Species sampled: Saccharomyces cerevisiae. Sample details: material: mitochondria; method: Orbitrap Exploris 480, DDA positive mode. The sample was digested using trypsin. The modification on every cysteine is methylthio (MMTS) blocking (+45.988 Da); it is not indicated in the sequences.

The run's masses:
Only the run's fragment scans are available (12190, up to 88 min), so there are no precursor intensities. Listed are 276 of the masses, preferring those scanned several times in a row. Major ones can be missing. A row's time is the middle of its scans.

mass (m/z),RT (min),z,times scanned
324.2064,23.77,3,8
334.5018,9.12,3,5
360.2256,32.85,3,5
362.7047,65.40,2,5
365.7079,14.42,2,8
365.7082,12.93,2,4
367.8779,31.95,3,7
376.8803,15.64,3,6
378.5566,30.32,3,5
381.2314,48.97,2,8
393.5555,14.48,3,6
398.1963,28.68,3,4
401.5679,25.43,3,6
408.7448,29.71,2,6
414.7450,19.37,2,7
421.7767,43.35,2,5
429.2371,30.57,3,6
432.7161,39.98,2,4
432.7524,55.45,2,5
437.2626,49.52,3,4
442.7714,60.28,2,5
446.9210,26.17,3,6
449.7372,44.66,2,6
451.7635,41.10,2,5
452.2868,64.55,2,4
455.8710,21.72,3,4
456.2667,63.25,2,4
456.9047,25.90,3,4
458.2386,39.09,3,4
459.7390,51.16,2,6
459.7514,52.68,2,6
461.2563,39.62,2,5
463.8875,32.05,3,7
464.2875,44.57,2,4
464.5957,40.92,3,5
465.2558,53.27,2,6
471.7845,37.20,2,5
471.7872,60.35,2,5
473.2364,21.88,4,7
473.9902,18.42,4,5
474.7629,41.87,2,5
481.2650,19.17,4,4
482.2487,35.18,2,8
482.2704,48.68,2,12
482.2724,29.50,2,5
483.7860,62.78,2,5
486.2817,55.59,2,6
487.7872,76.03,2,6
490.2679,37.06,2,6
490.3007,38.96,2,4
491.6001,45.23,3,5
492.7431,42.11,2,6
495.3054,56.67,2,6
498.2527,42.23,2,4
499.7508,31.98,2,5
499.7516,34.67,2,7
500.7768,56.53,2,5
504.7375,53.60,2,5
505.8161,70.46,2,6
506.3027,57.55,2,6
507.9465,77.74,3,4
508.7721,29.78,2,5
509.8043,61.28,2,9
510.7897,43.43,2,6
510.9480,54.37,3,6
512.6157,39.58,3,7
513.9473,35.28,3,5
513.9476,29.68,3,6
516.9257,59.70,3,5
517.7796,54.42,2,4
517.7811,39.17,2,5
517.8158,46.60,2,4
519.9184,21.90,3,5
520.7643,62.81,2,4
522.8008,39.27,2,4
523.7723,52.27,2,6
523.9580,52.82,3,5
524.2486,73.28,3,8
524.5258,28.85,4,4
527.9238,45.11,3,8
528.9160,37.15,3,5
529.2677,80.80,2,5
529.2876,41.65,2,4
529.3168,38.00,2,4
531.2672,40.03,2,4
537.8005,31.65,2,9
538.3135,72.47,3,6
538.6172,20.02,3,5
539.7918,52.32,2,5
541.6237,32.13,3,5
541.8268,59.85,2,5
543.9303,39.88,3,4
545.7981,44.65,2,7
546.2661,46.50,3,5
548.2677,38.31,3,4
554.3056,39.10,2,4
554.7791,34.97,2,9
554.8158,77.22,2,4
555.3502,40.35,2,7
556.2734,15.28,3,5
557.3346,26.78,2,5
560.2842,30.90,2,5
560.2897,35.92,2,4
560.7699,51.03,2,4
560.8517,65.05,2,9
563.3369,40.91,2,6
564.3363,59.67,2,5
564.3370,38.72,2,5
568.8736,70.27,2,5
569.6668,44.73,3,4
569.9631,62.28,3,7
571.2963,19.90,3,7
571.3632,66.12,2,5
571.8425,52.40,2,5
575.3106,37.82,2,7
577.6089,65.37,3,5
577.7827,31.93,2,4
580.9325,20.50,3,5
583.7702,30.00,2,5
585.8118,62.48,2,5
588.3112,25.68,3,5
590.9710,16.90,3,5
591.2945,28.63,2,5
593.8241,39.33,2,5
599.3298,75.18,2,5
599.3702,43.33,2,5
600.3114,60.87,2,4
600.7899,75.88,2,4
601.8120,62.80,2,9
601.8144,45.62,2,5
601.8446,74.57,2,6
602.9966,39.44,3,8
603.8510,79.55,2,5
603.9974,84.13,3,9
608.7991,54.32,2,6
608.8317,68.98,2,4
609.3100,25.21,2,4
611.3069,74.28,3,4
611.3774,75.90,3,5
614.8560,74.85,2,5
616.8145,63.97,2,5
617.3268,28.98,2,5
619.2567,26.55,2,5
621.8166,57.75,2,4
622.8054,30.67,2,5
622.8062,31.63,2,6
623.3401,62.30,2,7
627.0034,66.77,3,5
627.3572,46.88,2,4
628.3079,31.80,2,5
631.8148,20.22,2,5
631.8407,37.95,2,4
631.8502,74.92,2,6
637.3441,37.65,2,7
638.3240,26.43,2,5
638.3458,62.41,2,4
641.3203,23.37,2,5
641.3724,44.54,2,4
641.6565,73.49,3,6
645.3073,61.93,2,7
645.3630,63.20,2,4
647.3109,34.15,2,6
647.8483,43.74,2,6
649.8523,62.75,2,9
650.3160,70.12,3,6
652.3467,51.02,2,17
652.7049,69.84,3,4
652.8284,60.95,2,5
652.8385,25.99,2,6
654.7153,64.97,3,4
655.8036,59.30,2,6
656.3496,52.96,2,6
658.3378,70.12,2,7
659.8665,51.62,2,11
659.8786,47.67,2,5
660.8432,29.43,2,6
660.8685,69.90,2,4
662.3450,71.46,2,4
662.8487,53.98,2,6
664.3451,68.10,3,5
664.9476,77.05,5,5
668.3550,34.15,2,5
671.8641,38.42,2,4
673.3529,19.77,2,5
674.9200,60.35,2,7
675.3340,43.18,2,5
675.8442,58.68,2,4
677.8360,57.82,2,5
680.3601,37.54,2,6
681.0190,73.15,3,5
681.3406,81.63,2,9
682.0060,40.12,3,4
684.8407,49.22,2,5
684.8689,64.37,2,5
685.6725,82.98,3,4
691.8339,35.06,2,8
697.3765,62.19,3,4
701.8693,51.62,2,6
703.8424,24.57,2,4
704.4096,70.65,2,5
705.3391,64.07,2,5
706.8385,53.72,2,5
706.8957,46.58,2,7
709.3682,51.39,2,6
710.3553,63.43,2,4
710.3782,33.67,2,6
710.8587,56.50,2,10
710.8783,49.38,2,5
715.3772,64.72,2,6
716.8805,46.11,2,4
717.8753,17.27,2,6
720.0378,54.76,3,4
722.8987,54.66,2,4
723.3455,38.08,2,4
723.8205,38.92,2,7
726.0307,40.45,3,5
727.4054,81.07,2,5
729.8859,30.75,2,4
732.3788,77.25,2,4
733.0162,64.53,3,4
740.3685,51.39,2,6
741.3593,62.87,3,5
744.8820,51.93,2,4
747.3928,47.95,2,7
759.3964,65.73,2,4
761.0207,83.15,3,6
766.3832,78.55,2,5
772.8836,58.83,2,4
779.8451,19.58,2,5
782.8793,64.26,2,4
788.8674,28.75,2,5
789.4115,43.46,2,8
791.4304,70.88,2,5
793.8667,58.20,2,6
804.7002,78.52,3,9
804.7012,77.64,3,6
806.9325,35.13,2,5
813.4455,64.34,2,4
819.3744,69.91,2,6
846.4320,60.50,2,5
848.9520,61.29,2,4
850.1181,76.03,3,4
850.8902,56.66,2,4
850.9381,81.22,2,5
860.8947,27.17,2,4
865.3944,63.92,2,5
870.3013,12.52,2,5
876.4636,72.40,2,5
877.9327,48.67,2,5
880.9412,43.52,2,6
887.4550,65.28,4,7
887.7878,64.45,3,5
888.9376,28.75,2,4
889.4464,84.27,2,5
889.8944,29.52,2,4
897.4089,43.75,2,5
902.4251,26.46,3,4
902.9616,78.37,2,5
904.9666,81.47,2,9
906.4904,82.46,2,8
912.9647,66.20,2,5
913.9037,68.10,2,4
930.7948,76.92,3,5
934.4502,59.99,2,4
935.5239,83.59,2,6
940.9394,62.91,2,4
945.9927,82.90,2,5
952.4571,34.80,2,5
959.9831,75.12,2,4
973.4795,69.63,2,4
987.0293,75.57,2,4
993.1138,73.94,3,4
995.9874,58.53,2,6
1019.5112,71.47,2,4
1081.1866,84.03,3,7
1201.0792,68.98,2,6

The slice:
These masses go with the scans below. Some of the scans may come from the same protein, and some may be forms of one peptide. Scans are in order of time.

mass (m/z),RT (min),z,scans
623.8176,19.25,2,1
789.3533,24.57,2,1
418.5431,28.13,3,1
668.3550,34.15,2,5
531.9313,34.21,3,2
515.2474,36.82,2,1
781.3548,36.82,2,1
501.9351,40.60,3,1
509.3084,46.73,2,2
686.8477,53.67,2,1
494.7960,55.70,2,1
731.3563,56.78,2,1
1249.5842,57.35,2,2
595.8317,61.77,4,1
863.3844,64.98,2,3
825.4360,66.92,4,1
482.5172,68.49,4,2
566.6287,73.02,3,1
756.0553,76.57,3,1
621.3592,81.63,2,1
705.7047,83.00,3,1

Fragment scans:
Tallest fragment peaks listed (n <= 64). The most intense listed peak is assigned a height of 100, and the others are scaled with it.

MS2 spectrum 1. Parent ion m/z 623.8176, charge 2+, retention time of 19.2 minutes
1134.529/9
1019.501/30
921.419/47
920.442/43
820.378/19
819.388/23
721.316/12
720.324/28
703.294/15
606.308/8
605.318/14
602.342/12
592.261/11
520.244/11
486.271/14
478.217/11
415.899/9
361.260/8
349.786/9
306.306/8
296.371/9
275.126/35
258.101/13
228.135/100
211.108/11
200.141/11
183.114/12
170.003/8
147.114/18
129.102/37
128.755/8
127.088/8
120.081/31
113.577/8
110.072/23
Ions assigned:
147.114	y1
478.217	y4
592.261	y5
720.324	y6
819.388	y7
920.442	y8
1019.501	y9
228.135	b2
129.102	y1-18
703.294	y6-17
211.108	b2-17
200.141	a2
Interpretation: INVTVQNSEDK (confidence 99%)
From: Large ribosomal subunit protein uL6m (MRPL6, P32904)

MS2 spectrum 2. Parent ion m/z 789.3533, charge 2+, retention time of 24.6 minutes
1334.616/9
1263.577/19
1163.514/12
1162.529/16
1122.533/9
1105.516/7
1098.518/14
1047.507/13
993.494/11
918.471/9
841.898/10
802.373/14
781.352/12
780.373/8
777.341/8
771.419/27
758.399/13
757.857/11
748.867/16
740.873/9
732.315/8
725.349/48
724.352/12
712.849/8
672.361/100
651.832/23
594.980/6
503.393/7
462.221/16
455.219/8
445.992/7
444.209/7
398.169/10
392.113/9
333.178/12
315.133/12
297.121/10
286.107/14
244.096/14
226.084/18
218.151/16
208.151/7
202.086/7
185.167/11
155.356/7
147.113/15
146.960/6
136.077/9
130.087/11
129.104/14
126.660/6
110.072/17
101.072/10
Ions assigned:
147.113	y1
218.151	y2
333.178	y3
462.221	y4
672.361	y6
771.419	y7
918.471	y8
1047.507	y9
1162.529	y10
1263.577	y11
1334.616	y12
244.096	b2
315.133	b3
129.104	y1-18
130.087	y1-17
444.209	y4-18
226.084	b2-18
297.121	b3-18
398.169	b4-18
392.113	internal DEM(+15.99)
Interpretation: ENATDEM(+15.99)VPIEDAK (confidence 99%)
From: GTP-binding protein RHO2 (RHO2, P06781)

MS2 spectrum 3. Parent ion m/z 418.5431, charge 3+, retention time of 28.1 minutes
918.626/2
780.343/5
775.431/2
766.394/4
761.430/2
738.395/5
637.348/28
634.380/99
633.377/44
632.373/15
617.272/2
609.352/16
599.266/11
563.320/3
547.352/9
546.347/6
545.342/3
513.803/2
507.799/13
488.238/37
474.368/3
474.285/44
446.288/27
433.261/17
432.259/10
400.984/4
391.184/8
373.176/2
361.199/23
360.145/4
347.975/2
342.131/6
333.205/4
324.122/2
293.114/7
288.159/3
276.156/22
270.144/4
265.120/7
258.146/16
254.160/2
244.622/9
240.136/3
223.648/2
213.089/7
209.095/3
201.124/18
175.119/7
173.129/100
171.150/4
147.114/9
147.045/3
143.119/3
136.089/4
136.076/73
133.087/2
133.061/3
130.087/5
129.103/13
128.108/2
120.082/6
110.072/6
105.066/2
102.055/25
Ions assigned:
147.114	y1
276.156	y2
391.184	y3
488.238	y4
244.622	y4^2
780.343	y6
361.199	b3
474.285	b4
637.348	b5
766.394	b6
129.103	y1-18
130.087	y1-17
258.146	y2-18
373.176	y3-18
599.266	y5-18
333.205	a3
446.288	a4
609.352	a5
738.395	a6
324.122	internal EPD-18
342.131	internal EPD
102.055	imm. E
120.082	imm. F
136.076	imm. Y
Interpretation: RFGIYEPDEK (confidence 99%)
From: Glucose-signaling factor 2 (GSF2, Q04697)

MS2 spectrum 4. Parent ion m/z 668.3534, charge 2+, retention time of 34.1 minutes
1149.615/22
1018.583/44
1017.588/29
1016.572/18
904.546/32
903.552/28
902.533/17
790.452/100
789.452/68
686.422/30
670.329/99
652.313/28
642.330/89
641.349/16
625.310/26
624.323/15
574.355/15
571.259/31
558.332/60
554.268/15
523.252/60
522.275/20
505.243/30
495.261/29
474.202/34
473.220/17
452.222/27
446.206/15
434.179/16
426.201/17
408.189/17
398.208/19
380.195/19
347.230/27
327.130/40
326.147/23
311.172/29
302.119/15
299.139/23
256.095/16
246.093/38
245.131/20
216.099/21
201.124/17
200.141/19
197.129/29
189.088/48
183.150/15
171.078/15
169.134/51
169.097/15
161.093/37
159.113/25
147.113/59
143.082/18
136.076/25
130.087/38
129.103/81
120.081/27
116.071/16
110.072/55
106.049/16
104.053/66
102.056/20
Ions assigned:
147.113	y1
347.230	y3
574.355	y5
789.452	y7
902.533	y8
1016.572	y9
189.088	b2
434.179	b4
129.103	y1-18
130.087	y1-17
171.078	b2-18
302.119	b3-18
161.093	a2
446.206	internal SMNI
104.053	imm. M
Interpretation: TSMNISQNITVK (confidence 99%)
From: Large ribosomal subunit protein uL6m (MRPL6, P32904)

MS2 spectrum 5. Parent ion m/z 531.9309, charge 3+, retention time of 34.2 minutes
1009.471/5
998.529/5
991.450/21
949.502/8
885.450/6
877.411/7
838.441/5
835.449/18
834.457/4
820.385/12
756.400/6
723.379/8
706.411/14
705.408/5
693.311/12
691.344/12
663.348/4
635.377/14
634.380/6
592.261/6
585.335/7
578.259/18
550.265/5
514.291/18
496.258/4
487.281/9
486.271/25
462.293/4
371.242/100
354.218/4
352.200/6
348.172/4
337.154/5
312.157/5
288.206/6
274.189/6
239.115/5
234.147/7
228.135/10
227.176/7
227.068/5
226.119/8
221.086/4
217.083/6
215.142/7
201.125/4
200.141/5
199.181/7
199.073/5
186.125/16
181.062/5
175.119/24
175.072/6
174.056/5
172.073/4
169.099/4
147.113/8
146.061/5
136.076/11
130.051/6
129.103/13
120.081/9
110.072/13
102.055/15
Ions assigned:
175.119	y1
274.189	y2
371.242	y3
186.125	y3^2
486.271	y4
585.335	y5
756.400	y7
885.450	y8
998.529	y9
1009.471	b9
354.218	y3-17
227.068	b2-18
578.259	b5-18
691.344	b6-18
820.385	b7-18
877.411	b8-18
991.450	b9-18
102.055	a1
217.083	a2
172.073	internal GN
215.142	internal IT
239.115	internal TH
312.157	internal VDP
352.200	internal ITH
110.072	imm. H
Interpretation: EDITHIEGNVDPVR (confidence 90%)
From: Obg-like ATPase homolog (YLF2, P38746)

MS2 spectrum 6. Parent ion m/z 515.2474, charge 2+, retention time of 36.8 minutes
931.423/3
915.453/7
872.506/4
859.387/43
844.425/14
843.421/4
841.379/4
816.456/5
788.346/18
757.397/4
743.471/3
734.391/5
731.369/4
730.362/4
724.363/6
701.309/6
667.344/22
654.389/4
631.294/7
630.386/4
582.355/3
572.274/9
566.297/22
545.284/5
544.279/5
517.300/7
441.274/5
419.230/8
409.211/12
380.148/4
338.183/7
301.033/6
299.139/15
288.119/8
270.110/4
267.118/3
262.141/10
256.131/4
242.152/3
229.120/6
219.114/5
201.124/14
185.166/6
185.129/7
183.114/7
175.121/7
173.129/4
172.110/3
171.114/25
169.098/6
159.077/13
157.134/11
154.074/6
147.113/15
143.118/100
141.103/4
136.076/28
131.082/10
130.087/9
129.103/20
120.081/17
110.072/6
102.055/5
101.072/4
Ions assigned:
147.113	y1
262.141	y2
409.211	y3
572.274	y4
788.346	y6
859.387	y7
171.114	b2
242.152	b3
129.103	y1-18
130.087	y1-17
841.379	y7-18
143.118	a2
157.134	internal IA-28
185.129	internal IA
380.148	internal SEY
102.055	imm. E
120.081	imm. F
136.076	imm. Y
Interpretation: GIASEYFDK (confidence 99%)
From: Obg-like ATPase homolog (YLF2, P38746)
Probable co-eluting peptide: SAELIGEAIK, 2+, precursor 515.79. Ions: b2 159.077, b3 288.119, y5 517.300, y6 630.386, y7 743.471, y8 872.506

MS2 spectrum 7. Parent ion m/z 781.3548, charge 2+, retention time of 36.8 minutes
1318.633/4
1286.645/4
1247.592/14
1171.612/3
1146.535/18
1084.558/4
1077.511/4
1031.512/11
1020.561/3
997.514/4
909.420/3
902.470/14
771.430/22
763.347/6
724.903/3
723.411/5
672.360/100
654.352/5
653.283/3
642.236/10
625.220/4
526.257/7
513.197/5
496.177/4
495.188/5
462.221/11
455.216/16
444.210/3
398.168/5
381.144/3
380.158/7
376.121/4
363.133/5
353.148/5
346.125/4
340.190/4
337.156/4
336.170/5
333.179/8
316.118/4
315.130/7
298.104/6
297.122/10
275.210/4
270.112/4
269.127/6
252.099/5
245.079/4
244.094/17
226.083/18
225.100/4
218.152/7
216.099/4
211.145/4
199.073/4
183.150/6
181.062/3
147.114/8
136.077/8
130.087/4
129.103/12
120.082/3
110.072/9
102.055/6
Relative to scan 2, the neutral mass is about 16.00 Da lighter. Recurring here: that scan's b2, b3, y1, y2, y3, y4, y6 and y7. Shifted by that mass: that scan's y8 to 902.470, y9 to 1031.512, y10 to 1146.535, y11 to 1247.592, y12 to 1318.633.
Ions assigned:
147.114	y1
218.152	y2
333.179	y3
462.221	y4
672.360	y6
771.430	y7
902.470	y8
1031.512	y9
1146.535	y10
1247.592	y11
1318.633	y12
244.094	b2
315.130	b3
129.103	y1-18
130.087	y1-17
444.210	y4-18
654.352	y6-18
226.083	b2-18
297.122	b3-18
298.104	b3-17
398.168	b4-18
513.197	b5-18
642.236	b6-18
102.055	a1
216.099	a2
183.150	internal PI-28
211.145	internal PI
245.079	internal DE
316.118	internal EDA
340.190	internal PIE
346.125	internal TDE
376.121	internal DEM
455.216	internal PIED
526.257	internal PIEDA
Interpretation: ENATDEMVPIEDAK (confidence 99%)
From: GTP-binding protein RHO2 (RHO2, P06781)

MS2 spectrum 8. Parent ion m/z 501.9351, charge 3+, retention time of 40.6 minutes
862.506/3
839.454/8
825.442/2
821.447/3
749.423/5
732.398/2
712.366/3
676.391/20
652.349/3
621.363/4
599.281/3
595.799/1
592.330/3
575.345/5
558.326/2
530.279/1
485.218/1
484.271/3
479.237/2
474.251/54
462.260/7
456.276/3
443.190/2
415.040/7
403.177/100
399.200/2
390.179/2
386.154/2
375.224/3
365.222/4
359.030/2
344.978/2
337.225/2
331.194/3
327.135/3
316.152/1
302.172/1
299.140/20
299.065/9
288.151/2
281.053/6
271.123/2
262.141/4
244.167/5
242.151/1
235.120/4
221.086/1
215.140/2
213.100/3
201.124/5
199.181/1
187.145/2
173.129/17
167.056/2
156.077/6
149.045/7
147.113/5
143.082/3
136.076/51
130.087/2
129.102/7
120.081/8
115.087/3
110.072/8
Ions assigned:
156.077	y1
213.100	y2
443.190	y4
599.281	y6
712.366	y7
595.799	y11^2
652.349	y12^2
201.124	b2
173.129	a2
110.072	imm. H
Interpretation: SLINNHIIGVTEGH (confidence 90%)
From: Large ribosomal subunit protein uL6m (MRPL6, P32904)

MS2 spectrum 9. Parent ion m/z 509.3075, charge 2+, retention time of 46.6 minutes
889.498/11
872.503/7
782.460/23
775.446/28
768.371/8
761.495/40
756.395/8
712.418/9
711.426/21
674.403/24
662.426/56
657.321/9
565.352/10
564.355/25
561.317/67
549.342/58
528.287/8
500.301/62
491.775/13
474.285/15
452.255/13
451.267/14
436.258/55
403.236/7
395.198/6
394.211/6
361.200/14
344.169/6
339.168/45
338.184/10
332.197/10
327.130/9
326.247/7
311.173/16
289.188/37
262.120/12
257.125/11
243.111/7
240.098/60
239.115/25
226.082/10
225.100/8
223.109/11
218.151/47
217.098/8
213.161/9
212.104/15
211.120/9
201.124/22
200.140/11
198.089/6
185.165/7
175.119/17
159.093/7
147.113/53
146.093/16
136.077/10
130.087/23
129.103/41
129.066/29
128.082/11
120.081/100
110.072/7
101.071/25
Ions assigned:
147.113	y1
218.151	y2
289.188	y3
436.258	y4
549.342	y5
662.426	y6
761.495	y7
257.125	b2
129.103	y1-18
130.087	y1-17
200.140	y2-18
201.124	y2-17
239.115	b2-18
240.098	b2-17
338.184	b3-18
339.168	b3-17
451.267	b4-18
452.255	b4-17
564.355	b5-18
711.426	b6-18
782.460	b7-18
101.071	a1
500.301	precursor-18^2
185.165	internal VL-28
213.161	internal VL
326.247	internal VLL
332.197	internal LFA
403.236	internal LFAA
120.081	imm. F
Interpretation: QQVLLFAAK (confidence 99%)
From: Large ribosomal subunit protein uL6m (MRPL6, P32904)

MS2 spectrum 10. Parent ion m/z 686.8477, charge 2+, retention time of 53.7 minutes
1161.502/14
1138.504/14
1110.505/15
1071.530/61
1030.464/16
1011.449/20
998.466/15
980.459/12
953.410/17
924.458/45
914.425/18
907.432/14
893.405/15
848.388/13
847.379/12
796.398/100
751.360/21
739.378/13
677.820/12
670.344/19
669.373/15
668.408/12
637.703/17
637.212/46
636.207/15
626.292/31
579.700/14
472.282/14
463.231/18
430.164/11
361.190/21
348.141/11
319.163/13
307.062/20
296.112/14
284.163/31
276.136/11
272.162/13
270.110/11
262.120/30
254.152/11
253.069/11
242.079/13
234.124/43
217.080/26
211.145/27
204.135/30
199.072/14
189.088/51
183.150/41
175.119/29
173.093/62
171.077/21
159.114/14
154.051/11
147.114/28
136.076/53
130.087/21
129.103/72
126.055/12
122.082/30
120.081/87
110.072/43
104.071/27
Ions assigned:
175.119	y1
463.231	y4
626.292	y5
739.378	y6
796.398	y7
924.458	y8
1071.530	y9
189.088	b2
361.190	y6-18^2
907.432	y8-17
171.077	b2-18
284.163	b3-18
120.081	imm. F
136.076	imm. Y
Interpretation: TSIFQGLYSSNR (confidence 99%)
From: Growth regulation protein (WHI2, P12611)

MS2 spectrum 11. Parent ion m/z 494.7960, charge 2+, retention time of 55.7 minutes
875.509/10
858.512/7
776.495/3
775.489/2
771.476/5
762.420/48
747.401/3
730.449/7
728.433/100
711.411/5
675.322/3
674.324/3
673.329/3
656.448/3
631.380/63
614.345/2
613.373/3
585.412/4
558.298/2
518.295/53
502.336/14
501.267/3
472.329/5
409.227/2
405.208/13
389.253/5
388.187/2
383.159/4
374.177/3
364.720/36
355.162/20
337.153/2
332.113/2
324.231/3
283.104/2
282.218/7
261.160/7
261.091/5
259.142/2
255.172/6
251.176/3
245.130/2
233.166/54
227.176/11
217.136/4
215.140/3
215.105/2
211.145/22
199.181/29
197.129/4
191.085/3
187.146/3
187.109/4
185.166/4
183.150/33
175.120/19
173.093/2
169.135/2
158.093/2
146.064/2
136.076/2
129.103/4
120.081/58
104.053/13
Ions assigned:
175.120	y1
389.253	y3
502.336	y4
631.380	y5
762.420	y6
875.509	y7
227.176	b2
158.093	y1-17
259.142	y2-17
613.373	y5-18
199.181	a2
374.177	internal LME
104.053	imm. M
Interpretation: LLMEIITR (confidence 99%)
From: Pheromone-regulated membrane protein 8 (PRM8, P53174) (or a close relative)

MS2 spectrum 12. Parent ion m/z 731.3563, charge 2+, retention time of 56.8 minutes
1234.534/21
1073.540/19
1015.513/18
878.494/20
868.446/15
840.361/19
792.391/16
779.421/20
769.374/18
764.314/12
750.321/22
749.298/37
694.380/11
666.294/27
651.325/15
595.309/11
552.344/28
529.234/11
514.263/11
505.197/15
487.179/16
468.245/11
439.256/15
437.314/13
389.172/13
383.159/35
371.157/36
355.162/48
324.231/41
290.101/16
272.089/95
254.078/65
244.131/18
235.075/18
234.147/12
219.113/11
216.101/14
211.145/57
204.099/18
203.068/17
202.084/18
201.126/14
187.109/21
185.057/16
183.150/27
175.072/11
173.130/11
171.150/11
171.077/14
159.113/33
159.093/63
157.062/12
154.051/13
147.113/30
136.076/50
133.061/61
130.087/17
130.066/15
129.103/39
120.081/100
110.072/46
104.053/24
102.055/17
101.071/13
Ions assigned:
133.061	y1
204.099	y2
750.321	y8
1073.540	y11
203.068	b2
290.101	b3
389.172	b4
505.197	y6-17
185.057	b2-18
272.089	b3-18
371.157	b4-18
694.380	b7-18
175.072	a2
216.101	internal GSA
324.231	internal PLI
437.314	internal PLII
552.344	internal PLIID
Interpretation: DSSVPLIIDSSGSAN (confidence 90%)
From: Iron transporter FTH1 (FTH1, P38310)

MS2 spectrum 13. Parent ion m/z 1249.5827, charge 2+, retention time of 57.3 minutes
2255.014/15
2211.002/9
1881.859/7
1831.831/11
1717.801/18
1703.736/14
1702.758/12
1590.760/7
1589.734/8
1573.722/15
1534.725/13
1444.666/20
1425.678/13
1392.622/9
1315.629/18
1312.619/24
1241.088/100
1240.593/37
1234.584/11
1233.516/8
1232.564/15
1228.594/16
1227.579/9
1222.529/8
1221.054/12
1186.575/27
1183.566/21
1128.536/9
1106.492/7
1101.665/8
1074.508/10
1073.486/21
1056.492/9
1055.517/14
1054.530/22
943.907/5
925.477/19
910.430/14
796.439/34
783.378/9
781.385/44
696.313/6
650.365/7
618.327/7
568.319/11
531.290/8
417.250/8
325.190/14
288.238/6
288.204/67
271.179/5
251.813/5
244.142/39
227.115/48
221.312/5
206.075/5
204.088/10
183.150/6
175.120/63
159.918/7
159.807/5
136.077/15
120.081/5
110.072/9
Ions assigned:
175.120	y1
288.204	y2
417.250	y3
531.290	y4
618.327	y5
781.385	y6
910.430	y7
1073.486	y8
1186.575	y9
1315.629	y10
1444.666	y11
1573.722	y12
1702.758	y13
1831.831	y14
2255.014	y18
244.142	b2
568.319	b5
796.439	b7
925.477	b8
1054.530	b9
1183.566	b10
1312.619	b11
1425.678	b12
1717.801	b14
2211.002	b18
271.179	y2-17
227.115	b2-17
650.365	b6-17
1240.593	precursor-18^2
1241.088	precursor-17^2
325.190	internal PLN
136.077	imm. Y
Interpretation: SRPLNVEEEEEIYEYSNELR (confidence 99%)
From: Iron transporter FTH1 (FTH1, P38310)

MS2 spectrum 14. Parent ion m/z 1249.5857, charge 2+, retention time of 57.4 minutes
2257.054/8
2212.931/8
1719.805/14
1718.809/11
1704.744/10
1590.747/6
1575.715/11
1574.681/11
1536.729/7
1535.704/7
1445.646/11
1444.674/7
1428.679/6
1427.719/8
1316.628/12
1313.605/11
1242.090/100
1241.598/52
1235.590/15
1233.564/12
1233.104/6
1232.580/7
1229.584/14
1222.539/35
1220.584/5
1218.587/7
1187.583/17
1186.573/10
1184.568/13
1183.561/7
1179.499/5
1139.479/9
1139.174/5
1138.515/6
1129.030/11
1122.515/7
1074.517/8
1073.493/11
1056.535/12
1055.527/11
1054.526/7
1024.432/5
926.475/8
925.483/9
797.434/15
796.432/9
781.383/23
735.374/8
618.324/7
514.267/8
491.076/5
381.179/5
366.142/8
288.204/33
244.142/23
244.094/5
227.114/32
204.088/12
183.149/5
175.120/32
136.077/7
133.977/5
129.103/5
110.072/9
The same precursor as scan 13 and at about the same time. Shared peaks include that scan's b10, y1, y2, y5, y6, y8, y9 and y11.
Ions assigned:
175.120	y1
288.204	y2
618.324	y5
781.383	y6
1073.493	y8
1186.573	y9
1444.674	y11
244.142	b2
796.432	b7
925.483	b8
1054.526	b9
1183.561	b10
514.267	y4-17
227.114	b2-17
136.077	imm. Y
Interpretation: SRPLNVEEEEEIYEYSNELR (confidence 99%)
From: Iron transporter FTH1 (FTH1, P38310)

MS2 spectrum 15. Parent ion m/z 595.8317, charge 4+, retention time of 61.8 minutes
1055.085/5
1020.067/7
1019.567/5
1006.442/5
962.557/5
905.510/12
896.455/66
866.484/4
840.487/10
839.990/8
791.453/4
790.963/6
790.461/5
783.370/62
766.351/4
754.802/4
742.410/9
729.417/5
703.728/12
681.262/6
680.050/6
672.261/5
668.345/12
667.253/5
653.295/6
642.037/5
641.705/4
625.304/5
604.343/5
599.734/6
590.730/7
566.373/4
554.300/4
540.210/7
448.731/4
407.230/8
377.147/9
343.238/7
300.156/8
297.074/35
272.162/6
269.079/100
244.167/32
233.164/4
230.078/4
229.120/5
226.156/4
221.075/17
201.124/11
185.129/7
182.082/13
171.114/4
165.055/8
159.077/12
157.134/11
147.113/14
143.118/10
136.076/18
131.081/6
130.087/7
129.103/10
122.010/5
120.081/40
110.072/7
Ions assigned:
147.113	y1
343.238	y3
729.417	y6
866.484	y7
790.461	y13^2
839.990	y14^2
905.510	y15^2
641.705	y16^3
1019.567	y17^2
680.050	y17^3
1055.085	y18^2
703.728	y18^3
159.077	b2
272.162	b3
129.103	y1-18
130.087	y1-17
131.081	a2
244.167	a3
300.156	internal LAD
110.072	imm. H
120.081	imm. F
642.037	y16^3+i
790.963	y13^2+i
840.487	y14^2+i
1020.067	y17^2+i
Interpretation: TGLADLMVLRPSIFHEKEPVK (confidence 95%)
From: Glucose-signaling factor 2 (GSF2, Q04697)

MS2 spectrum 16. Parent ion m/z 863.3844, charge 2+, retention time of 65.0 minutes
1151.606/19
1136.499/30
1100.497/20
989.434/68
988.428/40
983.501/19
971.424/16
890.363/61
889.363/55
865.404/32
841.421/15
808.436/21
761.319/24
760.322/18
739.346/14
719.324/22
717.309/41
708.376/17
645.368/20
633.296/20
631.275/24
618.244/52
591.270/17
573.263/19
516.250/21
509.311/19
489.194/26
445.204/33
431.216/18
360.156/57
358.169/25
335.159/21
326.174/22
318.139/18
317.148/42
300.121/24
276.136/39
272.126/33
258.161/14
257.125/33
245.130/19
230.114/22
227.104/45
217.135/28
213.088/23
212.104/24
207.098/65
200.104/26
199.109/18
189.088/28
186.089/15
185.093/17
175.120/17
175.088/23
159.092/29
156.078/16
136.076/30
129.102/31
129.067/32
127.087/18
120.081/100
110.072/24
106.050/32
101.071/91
Ions assigned:
106.050	y1
207.098	y2
335.159	y3
591.270	y6
272.126	b3
516.250	b5
631.275	b6
760.322	b7
889.363	b8
988.428	b9
189.088	y2-18
317.148	y3-18
445.204	y5-18
573.263	y6-18
129.102	a2
257.125	internal QGA
360.156	internal DPF
618.244	internal PFDEE
717.309	internal PFDEEV
101.071	imm. Q
120.081	imm. F
890.363	b8+i
Interpretation: VGDPFDEEVFQGAQTS (confidence 99%)
From: Aldehyde dehydrogenase 5, mitochondrial (ALD5, P40047)

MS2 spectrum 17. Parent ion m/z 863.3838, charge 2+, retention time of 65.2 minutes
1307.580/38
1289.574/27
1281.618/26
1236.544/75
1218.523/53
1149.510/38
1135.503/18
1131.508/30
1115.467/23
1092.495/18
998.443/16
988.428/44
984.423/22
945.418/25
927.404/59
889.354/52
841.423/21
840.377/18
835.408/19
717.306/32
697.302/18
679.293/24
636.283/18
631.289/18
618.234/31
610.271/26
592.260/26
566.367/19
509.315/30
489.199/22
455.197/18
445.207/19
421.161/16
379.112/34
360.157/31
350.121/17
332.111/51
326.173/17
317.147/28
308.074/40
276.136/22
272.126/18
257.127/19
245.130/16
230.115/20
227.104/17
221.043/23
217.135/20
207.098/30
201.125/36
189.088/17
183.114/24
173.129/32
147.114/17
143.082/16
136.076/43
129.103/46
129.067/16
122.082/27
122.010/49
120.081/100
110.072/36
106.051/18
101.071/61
The same precursor as scan 16 and at about the same time. The peaks in common include scan 16's b3, b8, b9, y1 and y2.
Ions assigned:
106.051	y1
207.098	y2
272.126	b3
889.354	b8
988.428	b9
1135.503	b10
189.088	y2-18
317.147	y3-18
445.207	y5-18
129.103	a2
257.127	internal QGA
360.157	internal DPF
489.199	internal PFDE
101.071	imm. Q
120.081	imm. F
Interpretation: VGDPFDEEVFQGAQTS (confidence 90%)
From: Aldehyde dehydrogenase 5, mitochondrial (ALD5, P40047)

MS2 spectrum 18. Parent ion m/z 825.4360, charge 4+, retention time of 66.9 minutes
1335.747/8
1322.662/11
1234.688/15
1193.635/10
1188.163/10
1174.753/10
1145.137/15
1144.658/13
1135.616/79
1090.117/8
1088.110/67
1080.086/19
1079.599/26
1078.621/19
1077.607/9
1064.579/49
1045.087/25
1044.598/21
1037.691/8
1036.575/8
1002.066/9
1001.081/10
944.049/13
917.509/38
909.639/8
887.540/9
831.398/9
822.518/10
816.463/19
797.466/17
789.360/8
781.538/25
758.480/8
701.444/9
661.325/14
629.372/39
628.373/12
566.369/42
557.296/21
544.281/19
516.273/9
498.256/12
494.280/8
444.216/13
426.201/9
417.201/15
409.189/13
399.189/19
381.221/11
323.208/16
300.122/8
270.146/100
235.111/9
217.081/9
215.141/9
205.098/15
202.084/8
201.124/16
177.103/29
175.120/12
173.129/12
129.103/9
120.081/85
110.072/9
Ions assigned:
175.120	y1
781.538	y7
909.639	y8
1037.691	y9
1174.753	y10
758.480	y13^2
822.518	y14^2
944.049	y16^2
1001.081	y17^2
1044.598	y18^2
1088.110	y19^2
1144.658	y20^2
1188.163	y21^2
205.098	b2
409.189	b4
1079.599	y19-17^2
1135.616	y20-18^2
177.103	a2
110.072	imm. H
120.081	imm. F
Interpretation: GFFGLSSNNSISSNNEQDILHQKPAIIVLR (confidence 90%)
From: Growth regulation protein (WHI2, P12611)

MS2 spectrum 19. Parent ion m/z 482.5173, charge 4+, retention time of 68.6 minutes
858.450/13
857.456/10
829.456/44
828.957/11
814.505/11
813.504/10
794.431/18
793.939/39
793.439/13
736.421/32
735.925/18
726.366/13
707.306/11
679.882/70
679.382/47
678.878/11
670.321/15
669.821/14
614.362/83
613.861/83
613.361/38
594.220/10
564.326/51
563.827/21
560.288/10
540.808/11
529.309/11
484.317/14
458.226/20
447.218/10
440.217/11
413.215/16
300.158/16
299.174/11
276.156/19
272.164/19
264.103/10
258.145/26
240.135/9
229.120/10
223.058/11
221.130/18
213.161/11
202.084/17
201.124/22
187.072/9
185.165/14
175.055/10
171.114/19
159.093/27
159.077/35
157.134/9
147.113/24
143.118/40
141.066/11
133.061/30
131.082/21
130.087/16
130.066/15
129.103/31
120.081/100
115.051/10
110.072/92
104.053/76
Compared with scan 15, this peptide measures about 453.26 Da lighter. Shared peaks include scan 15's b2, b3 and y1. Shifted by that mass, divided by the ion's charge: that scan's y6 to 276.156 (y2 here), y7 to 413.215 (y3 here), y13^2 to 563.827 (y9^2 here), y14^2 to 613.361 (y10^2 here), y15^2 to 678.878 (y11^2 here).
Ions assigned:
147.113	y1
276.156	y2
413.215	y3
560.288	y4
857.456	y7
563.827	y9^2
613.361	y10^2
678.878	y11^2
159.077	b2
272.164	b3
458.226	b5
129.103	y1-18
130.087	y1-17
258.145	y2-18
141.066	b2-18
440.217	b5-18
131.082	a2
300.158	internal LAD
104.053	imm. M
110.072	imm. H
120.081	imm. F
Interpretation: TGLADLMVLRPSIFHEK (confidence 99%)
From: Glucose-signaling factor 2 (GSF2, Q04697)

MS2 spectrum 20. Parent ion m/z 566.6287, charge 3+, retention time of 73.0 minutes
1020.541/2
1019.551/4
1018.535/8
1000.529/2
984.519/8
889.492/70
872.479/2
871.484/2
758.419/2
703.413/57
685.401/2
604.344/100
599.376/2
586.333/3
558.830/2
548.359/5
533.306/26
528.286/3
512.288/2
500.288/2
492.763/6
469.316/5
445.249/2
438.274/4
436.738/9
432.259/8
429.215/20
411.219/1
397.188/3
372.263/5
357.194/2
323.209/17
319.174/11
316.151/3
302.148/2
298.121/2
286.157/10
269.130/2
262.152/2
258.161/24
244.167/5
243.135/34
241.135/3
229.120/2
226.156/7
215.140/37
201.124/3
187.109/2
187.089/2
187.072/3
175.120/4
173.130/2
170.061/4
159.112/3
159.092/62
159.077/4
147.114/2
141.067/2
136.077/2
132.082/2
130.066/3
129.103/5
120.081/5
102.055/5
Ions assigned:
147.114	y1
512.288	y4
984.519	y8
492.763	y8^2
187.072	b2
129.103	y1-18
159.077	a2
102.055	imm. E
120.081	imm. F
Interpretation: GELSVEVPDFLHLDK (confidence 90%)
From: Large ribosomal subunit protein uL6m (MRPL6, P32904)

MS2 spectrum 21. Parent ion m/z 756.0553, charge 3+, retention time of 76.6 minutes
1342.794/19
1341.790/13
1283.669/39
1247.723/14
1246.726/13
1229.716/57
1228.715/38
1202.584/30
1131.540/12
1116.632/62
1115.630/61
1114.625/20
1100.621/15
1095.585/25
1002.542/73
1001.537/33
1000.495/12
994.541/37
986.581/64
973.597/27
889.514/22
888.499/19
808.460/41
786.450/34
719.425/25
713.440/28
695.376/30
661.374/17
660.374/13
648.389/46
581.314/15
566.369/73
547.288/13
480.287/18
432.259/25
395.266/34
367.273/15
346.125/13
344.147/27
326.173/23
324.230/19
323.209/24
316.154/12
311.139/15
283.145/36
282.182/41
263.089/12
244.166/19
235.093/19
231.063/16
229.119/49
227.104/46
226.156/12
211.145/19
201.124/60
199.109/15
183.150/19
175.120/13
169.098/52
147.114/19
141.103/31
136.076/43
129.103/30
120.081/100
Ions assigned:
147.114	y1
480.287	y4
648.389	y6
719.425	y7
889.514	y9
986.581	y10
1100.621	y11
231.063	b2
344.147	b3
129.103	y1-18
316.154	a3
120.081	imm. F
Interpretation: DDLFEAFGGTLNPGLAPAPVHK (confidence 90%)
From: Ammonia transport outward protein 2 (ATO2, P32907)
Probable co-eluting peptide: APILINNLLDSGIR, 2+, precursor 754.94. Ions: b2 169.098, y1 175.120, b3 282.182, b4 395.266, y4 432.259, y5 547.288, y6 660.374, y9 1001.537, y10 1114.625

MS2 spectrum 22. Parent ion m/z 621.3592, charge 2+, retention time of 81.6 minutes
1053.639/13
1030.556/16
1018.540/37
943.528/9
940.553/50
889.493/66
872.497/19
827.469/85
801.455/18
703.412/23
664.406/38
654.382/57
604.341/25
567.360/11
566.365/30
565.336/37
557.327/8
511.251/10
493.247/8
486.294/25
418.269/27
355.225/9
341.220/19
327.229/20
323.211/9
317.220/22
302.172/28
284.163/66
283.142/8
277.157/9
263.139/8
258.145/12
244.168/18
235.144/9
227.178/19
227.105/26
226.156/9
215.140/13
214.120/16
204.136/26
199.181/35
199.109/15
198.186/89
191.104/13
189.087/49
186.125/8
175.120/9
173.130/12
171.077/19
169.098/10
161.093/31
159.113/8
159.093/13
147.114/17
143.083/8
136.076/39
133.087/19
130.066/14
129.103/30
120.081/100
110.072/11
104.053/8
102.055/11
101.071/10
Ions assigned:
147.114	y1
204.136	y2
317.220	y3
418.269	y4
565.336	y5
664.406	y6
827.469	y7
940.553	y8
1053.639	y9
189.087	b2
302.172	b3
129.103	y1-18
186.125	y2-18
171.077	b2-18
284.163	b3-18
161.093	a2
199.181	internal LL-28
215.140	internal TL
227.178	internal LL
235.144	internal YV-28
263.139	internal YV
277.157	internal LY
120.081	imm. F
136.076	imm. Y
Interpretation: TSLLYVFTLGK (confidence 99%)
From: GTP-binding protein RHO2 (RHO2, P06781)

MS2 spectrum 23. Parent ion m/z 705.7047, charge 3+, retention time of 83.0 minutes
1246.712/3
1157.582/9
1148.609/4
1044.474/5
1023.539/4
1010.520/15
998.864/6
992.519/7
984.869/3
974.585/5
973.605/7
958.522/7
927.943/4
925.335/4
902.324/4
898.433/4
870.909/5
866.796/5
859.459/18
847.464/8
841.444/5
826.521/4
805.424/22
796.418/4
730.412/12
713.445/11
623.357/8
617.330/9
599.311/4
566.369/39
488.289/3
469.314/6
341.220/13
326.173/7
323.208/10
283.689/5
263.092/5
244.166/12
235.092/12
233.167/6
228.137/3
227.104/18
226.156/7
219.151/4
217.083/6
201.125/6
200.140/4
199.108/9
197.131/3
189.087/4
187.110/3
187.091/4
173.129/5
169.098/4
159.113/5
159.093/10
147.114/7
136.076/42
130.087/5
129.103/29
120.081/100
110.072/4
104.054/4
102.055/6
Ions assigned:
147.114	y1
488.289	y4
617.330	y5
730.412	y6
859.459	y7
958.522	y8
847.464	b7
1010.520	b8
1157.582	b9
129.103	y1-18
130.087	y1-17
599.311	y5-18
841.444	y7-18
992.519	b8-18
805.424	b13-18^2
173.129	internal LS-28
189.087	internal SE-28
200.140	internal NL-28
201.125	internal LS
217.083	internal SE
228.137	internal NL
102.055	imm. E
120.081	imm. F
136.076	imm. Y
Interpretation: KFILSEEYFVELENNLK (confidence 99%)
From: Glucose-signaling factor 2 (GSF2, Q04697)

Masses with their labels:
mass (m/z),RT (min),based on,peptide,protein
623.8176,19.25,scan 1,INVTVQNSEDK,MRPL6
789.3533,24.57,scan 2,ENATDEM(+15.99)VPIEDAK,RHO2
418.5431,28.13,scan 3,RFGIYEPDEK,GSF2
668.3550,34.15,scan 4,TSMNISQNITVK,MRPL6
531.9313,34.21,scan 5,EDITHIEGNVDPVR,YLF2
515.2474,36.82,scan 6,GIASEYFDK,YLF2
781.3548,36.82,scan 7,ENATDEMVPIEDAK,RHO2
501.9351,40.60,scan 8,SLINNHIIGVTEGH,MRPL6
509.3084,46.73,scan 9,QQVLLFAAK,MRPL6
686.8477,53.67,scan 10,TSIFQGLYSSNR,WHI2
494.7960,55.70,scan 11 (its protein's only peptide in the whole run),LLMEIITR,PRM8 (or a close relative) (rests on one peptide)
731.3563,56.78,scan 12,DSSVPLIIDSSGSAN,FTH1
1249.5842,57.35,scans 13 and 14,SRPLNVEEEEEIYEYSNELR,FTH1
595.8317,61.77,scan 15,TGLADLMVLRPSIFHEKEPVK,GSF2
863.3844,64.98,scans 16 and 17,VGDPFDEEVFQGAQTS,ALD5
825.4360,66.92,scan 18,GFFGLSSNNSISSNNEQDILHQKPAIIVLR,WHI2
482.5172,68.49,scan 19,TGLADLMVLRPSIFHEK,GSF2
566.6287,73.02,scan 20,GELSVEVPDFLHLDK,MRPL6
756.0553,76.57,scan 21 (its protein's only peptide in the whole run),DDLFEAFGGTLNPGLAPAPVHK,ATO2 (rests on one peptide)
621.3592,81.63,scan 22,TSLLYVFTLGK,RHO2
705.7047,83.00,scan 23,KFILSEEYFVELENNLK,GSF2

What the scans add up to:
- Scans 1, 4, 8, 9 and 20: 5 peptides of Large ribosomal subunit protein uL6m (MRPL6, P32904). These scans cover residues 48-59, 63-77, 84-94, 105-118 and 176-184 of its 214 residues.
- Scans 2, 7 and 22: 2 peptides of GTP-binding protein RHO2 (RHO2, P06781). These scans cover residues 21-31 and 131-144 of its 192 residues.
- Scans 3, 15, 19 and 23: 4 peptides of Glucose-signaling factor 2 (GSF2, Q04697). These scans cover residues 37-57, 320-336 and 358-367 of its 403 residues.
- Scans 5 and 6: 2 peptides of Obg-like ATPase homolog (YLF2, P38746). These scans cover residues 125-138 and 276-284 of its 405 residues.
- Scans 10 and 18: 2 peptides of Growth regulation protein (WHI2, P12611). These scans cover residues 138-167 and 213-224 of its 486 residues.
- Scans 12, 13 and 14: 2 peptides of Iron transporter FTH1 (FTH1, P38310). These scans cover residues 91-110 and 451-465 of its 465 residues.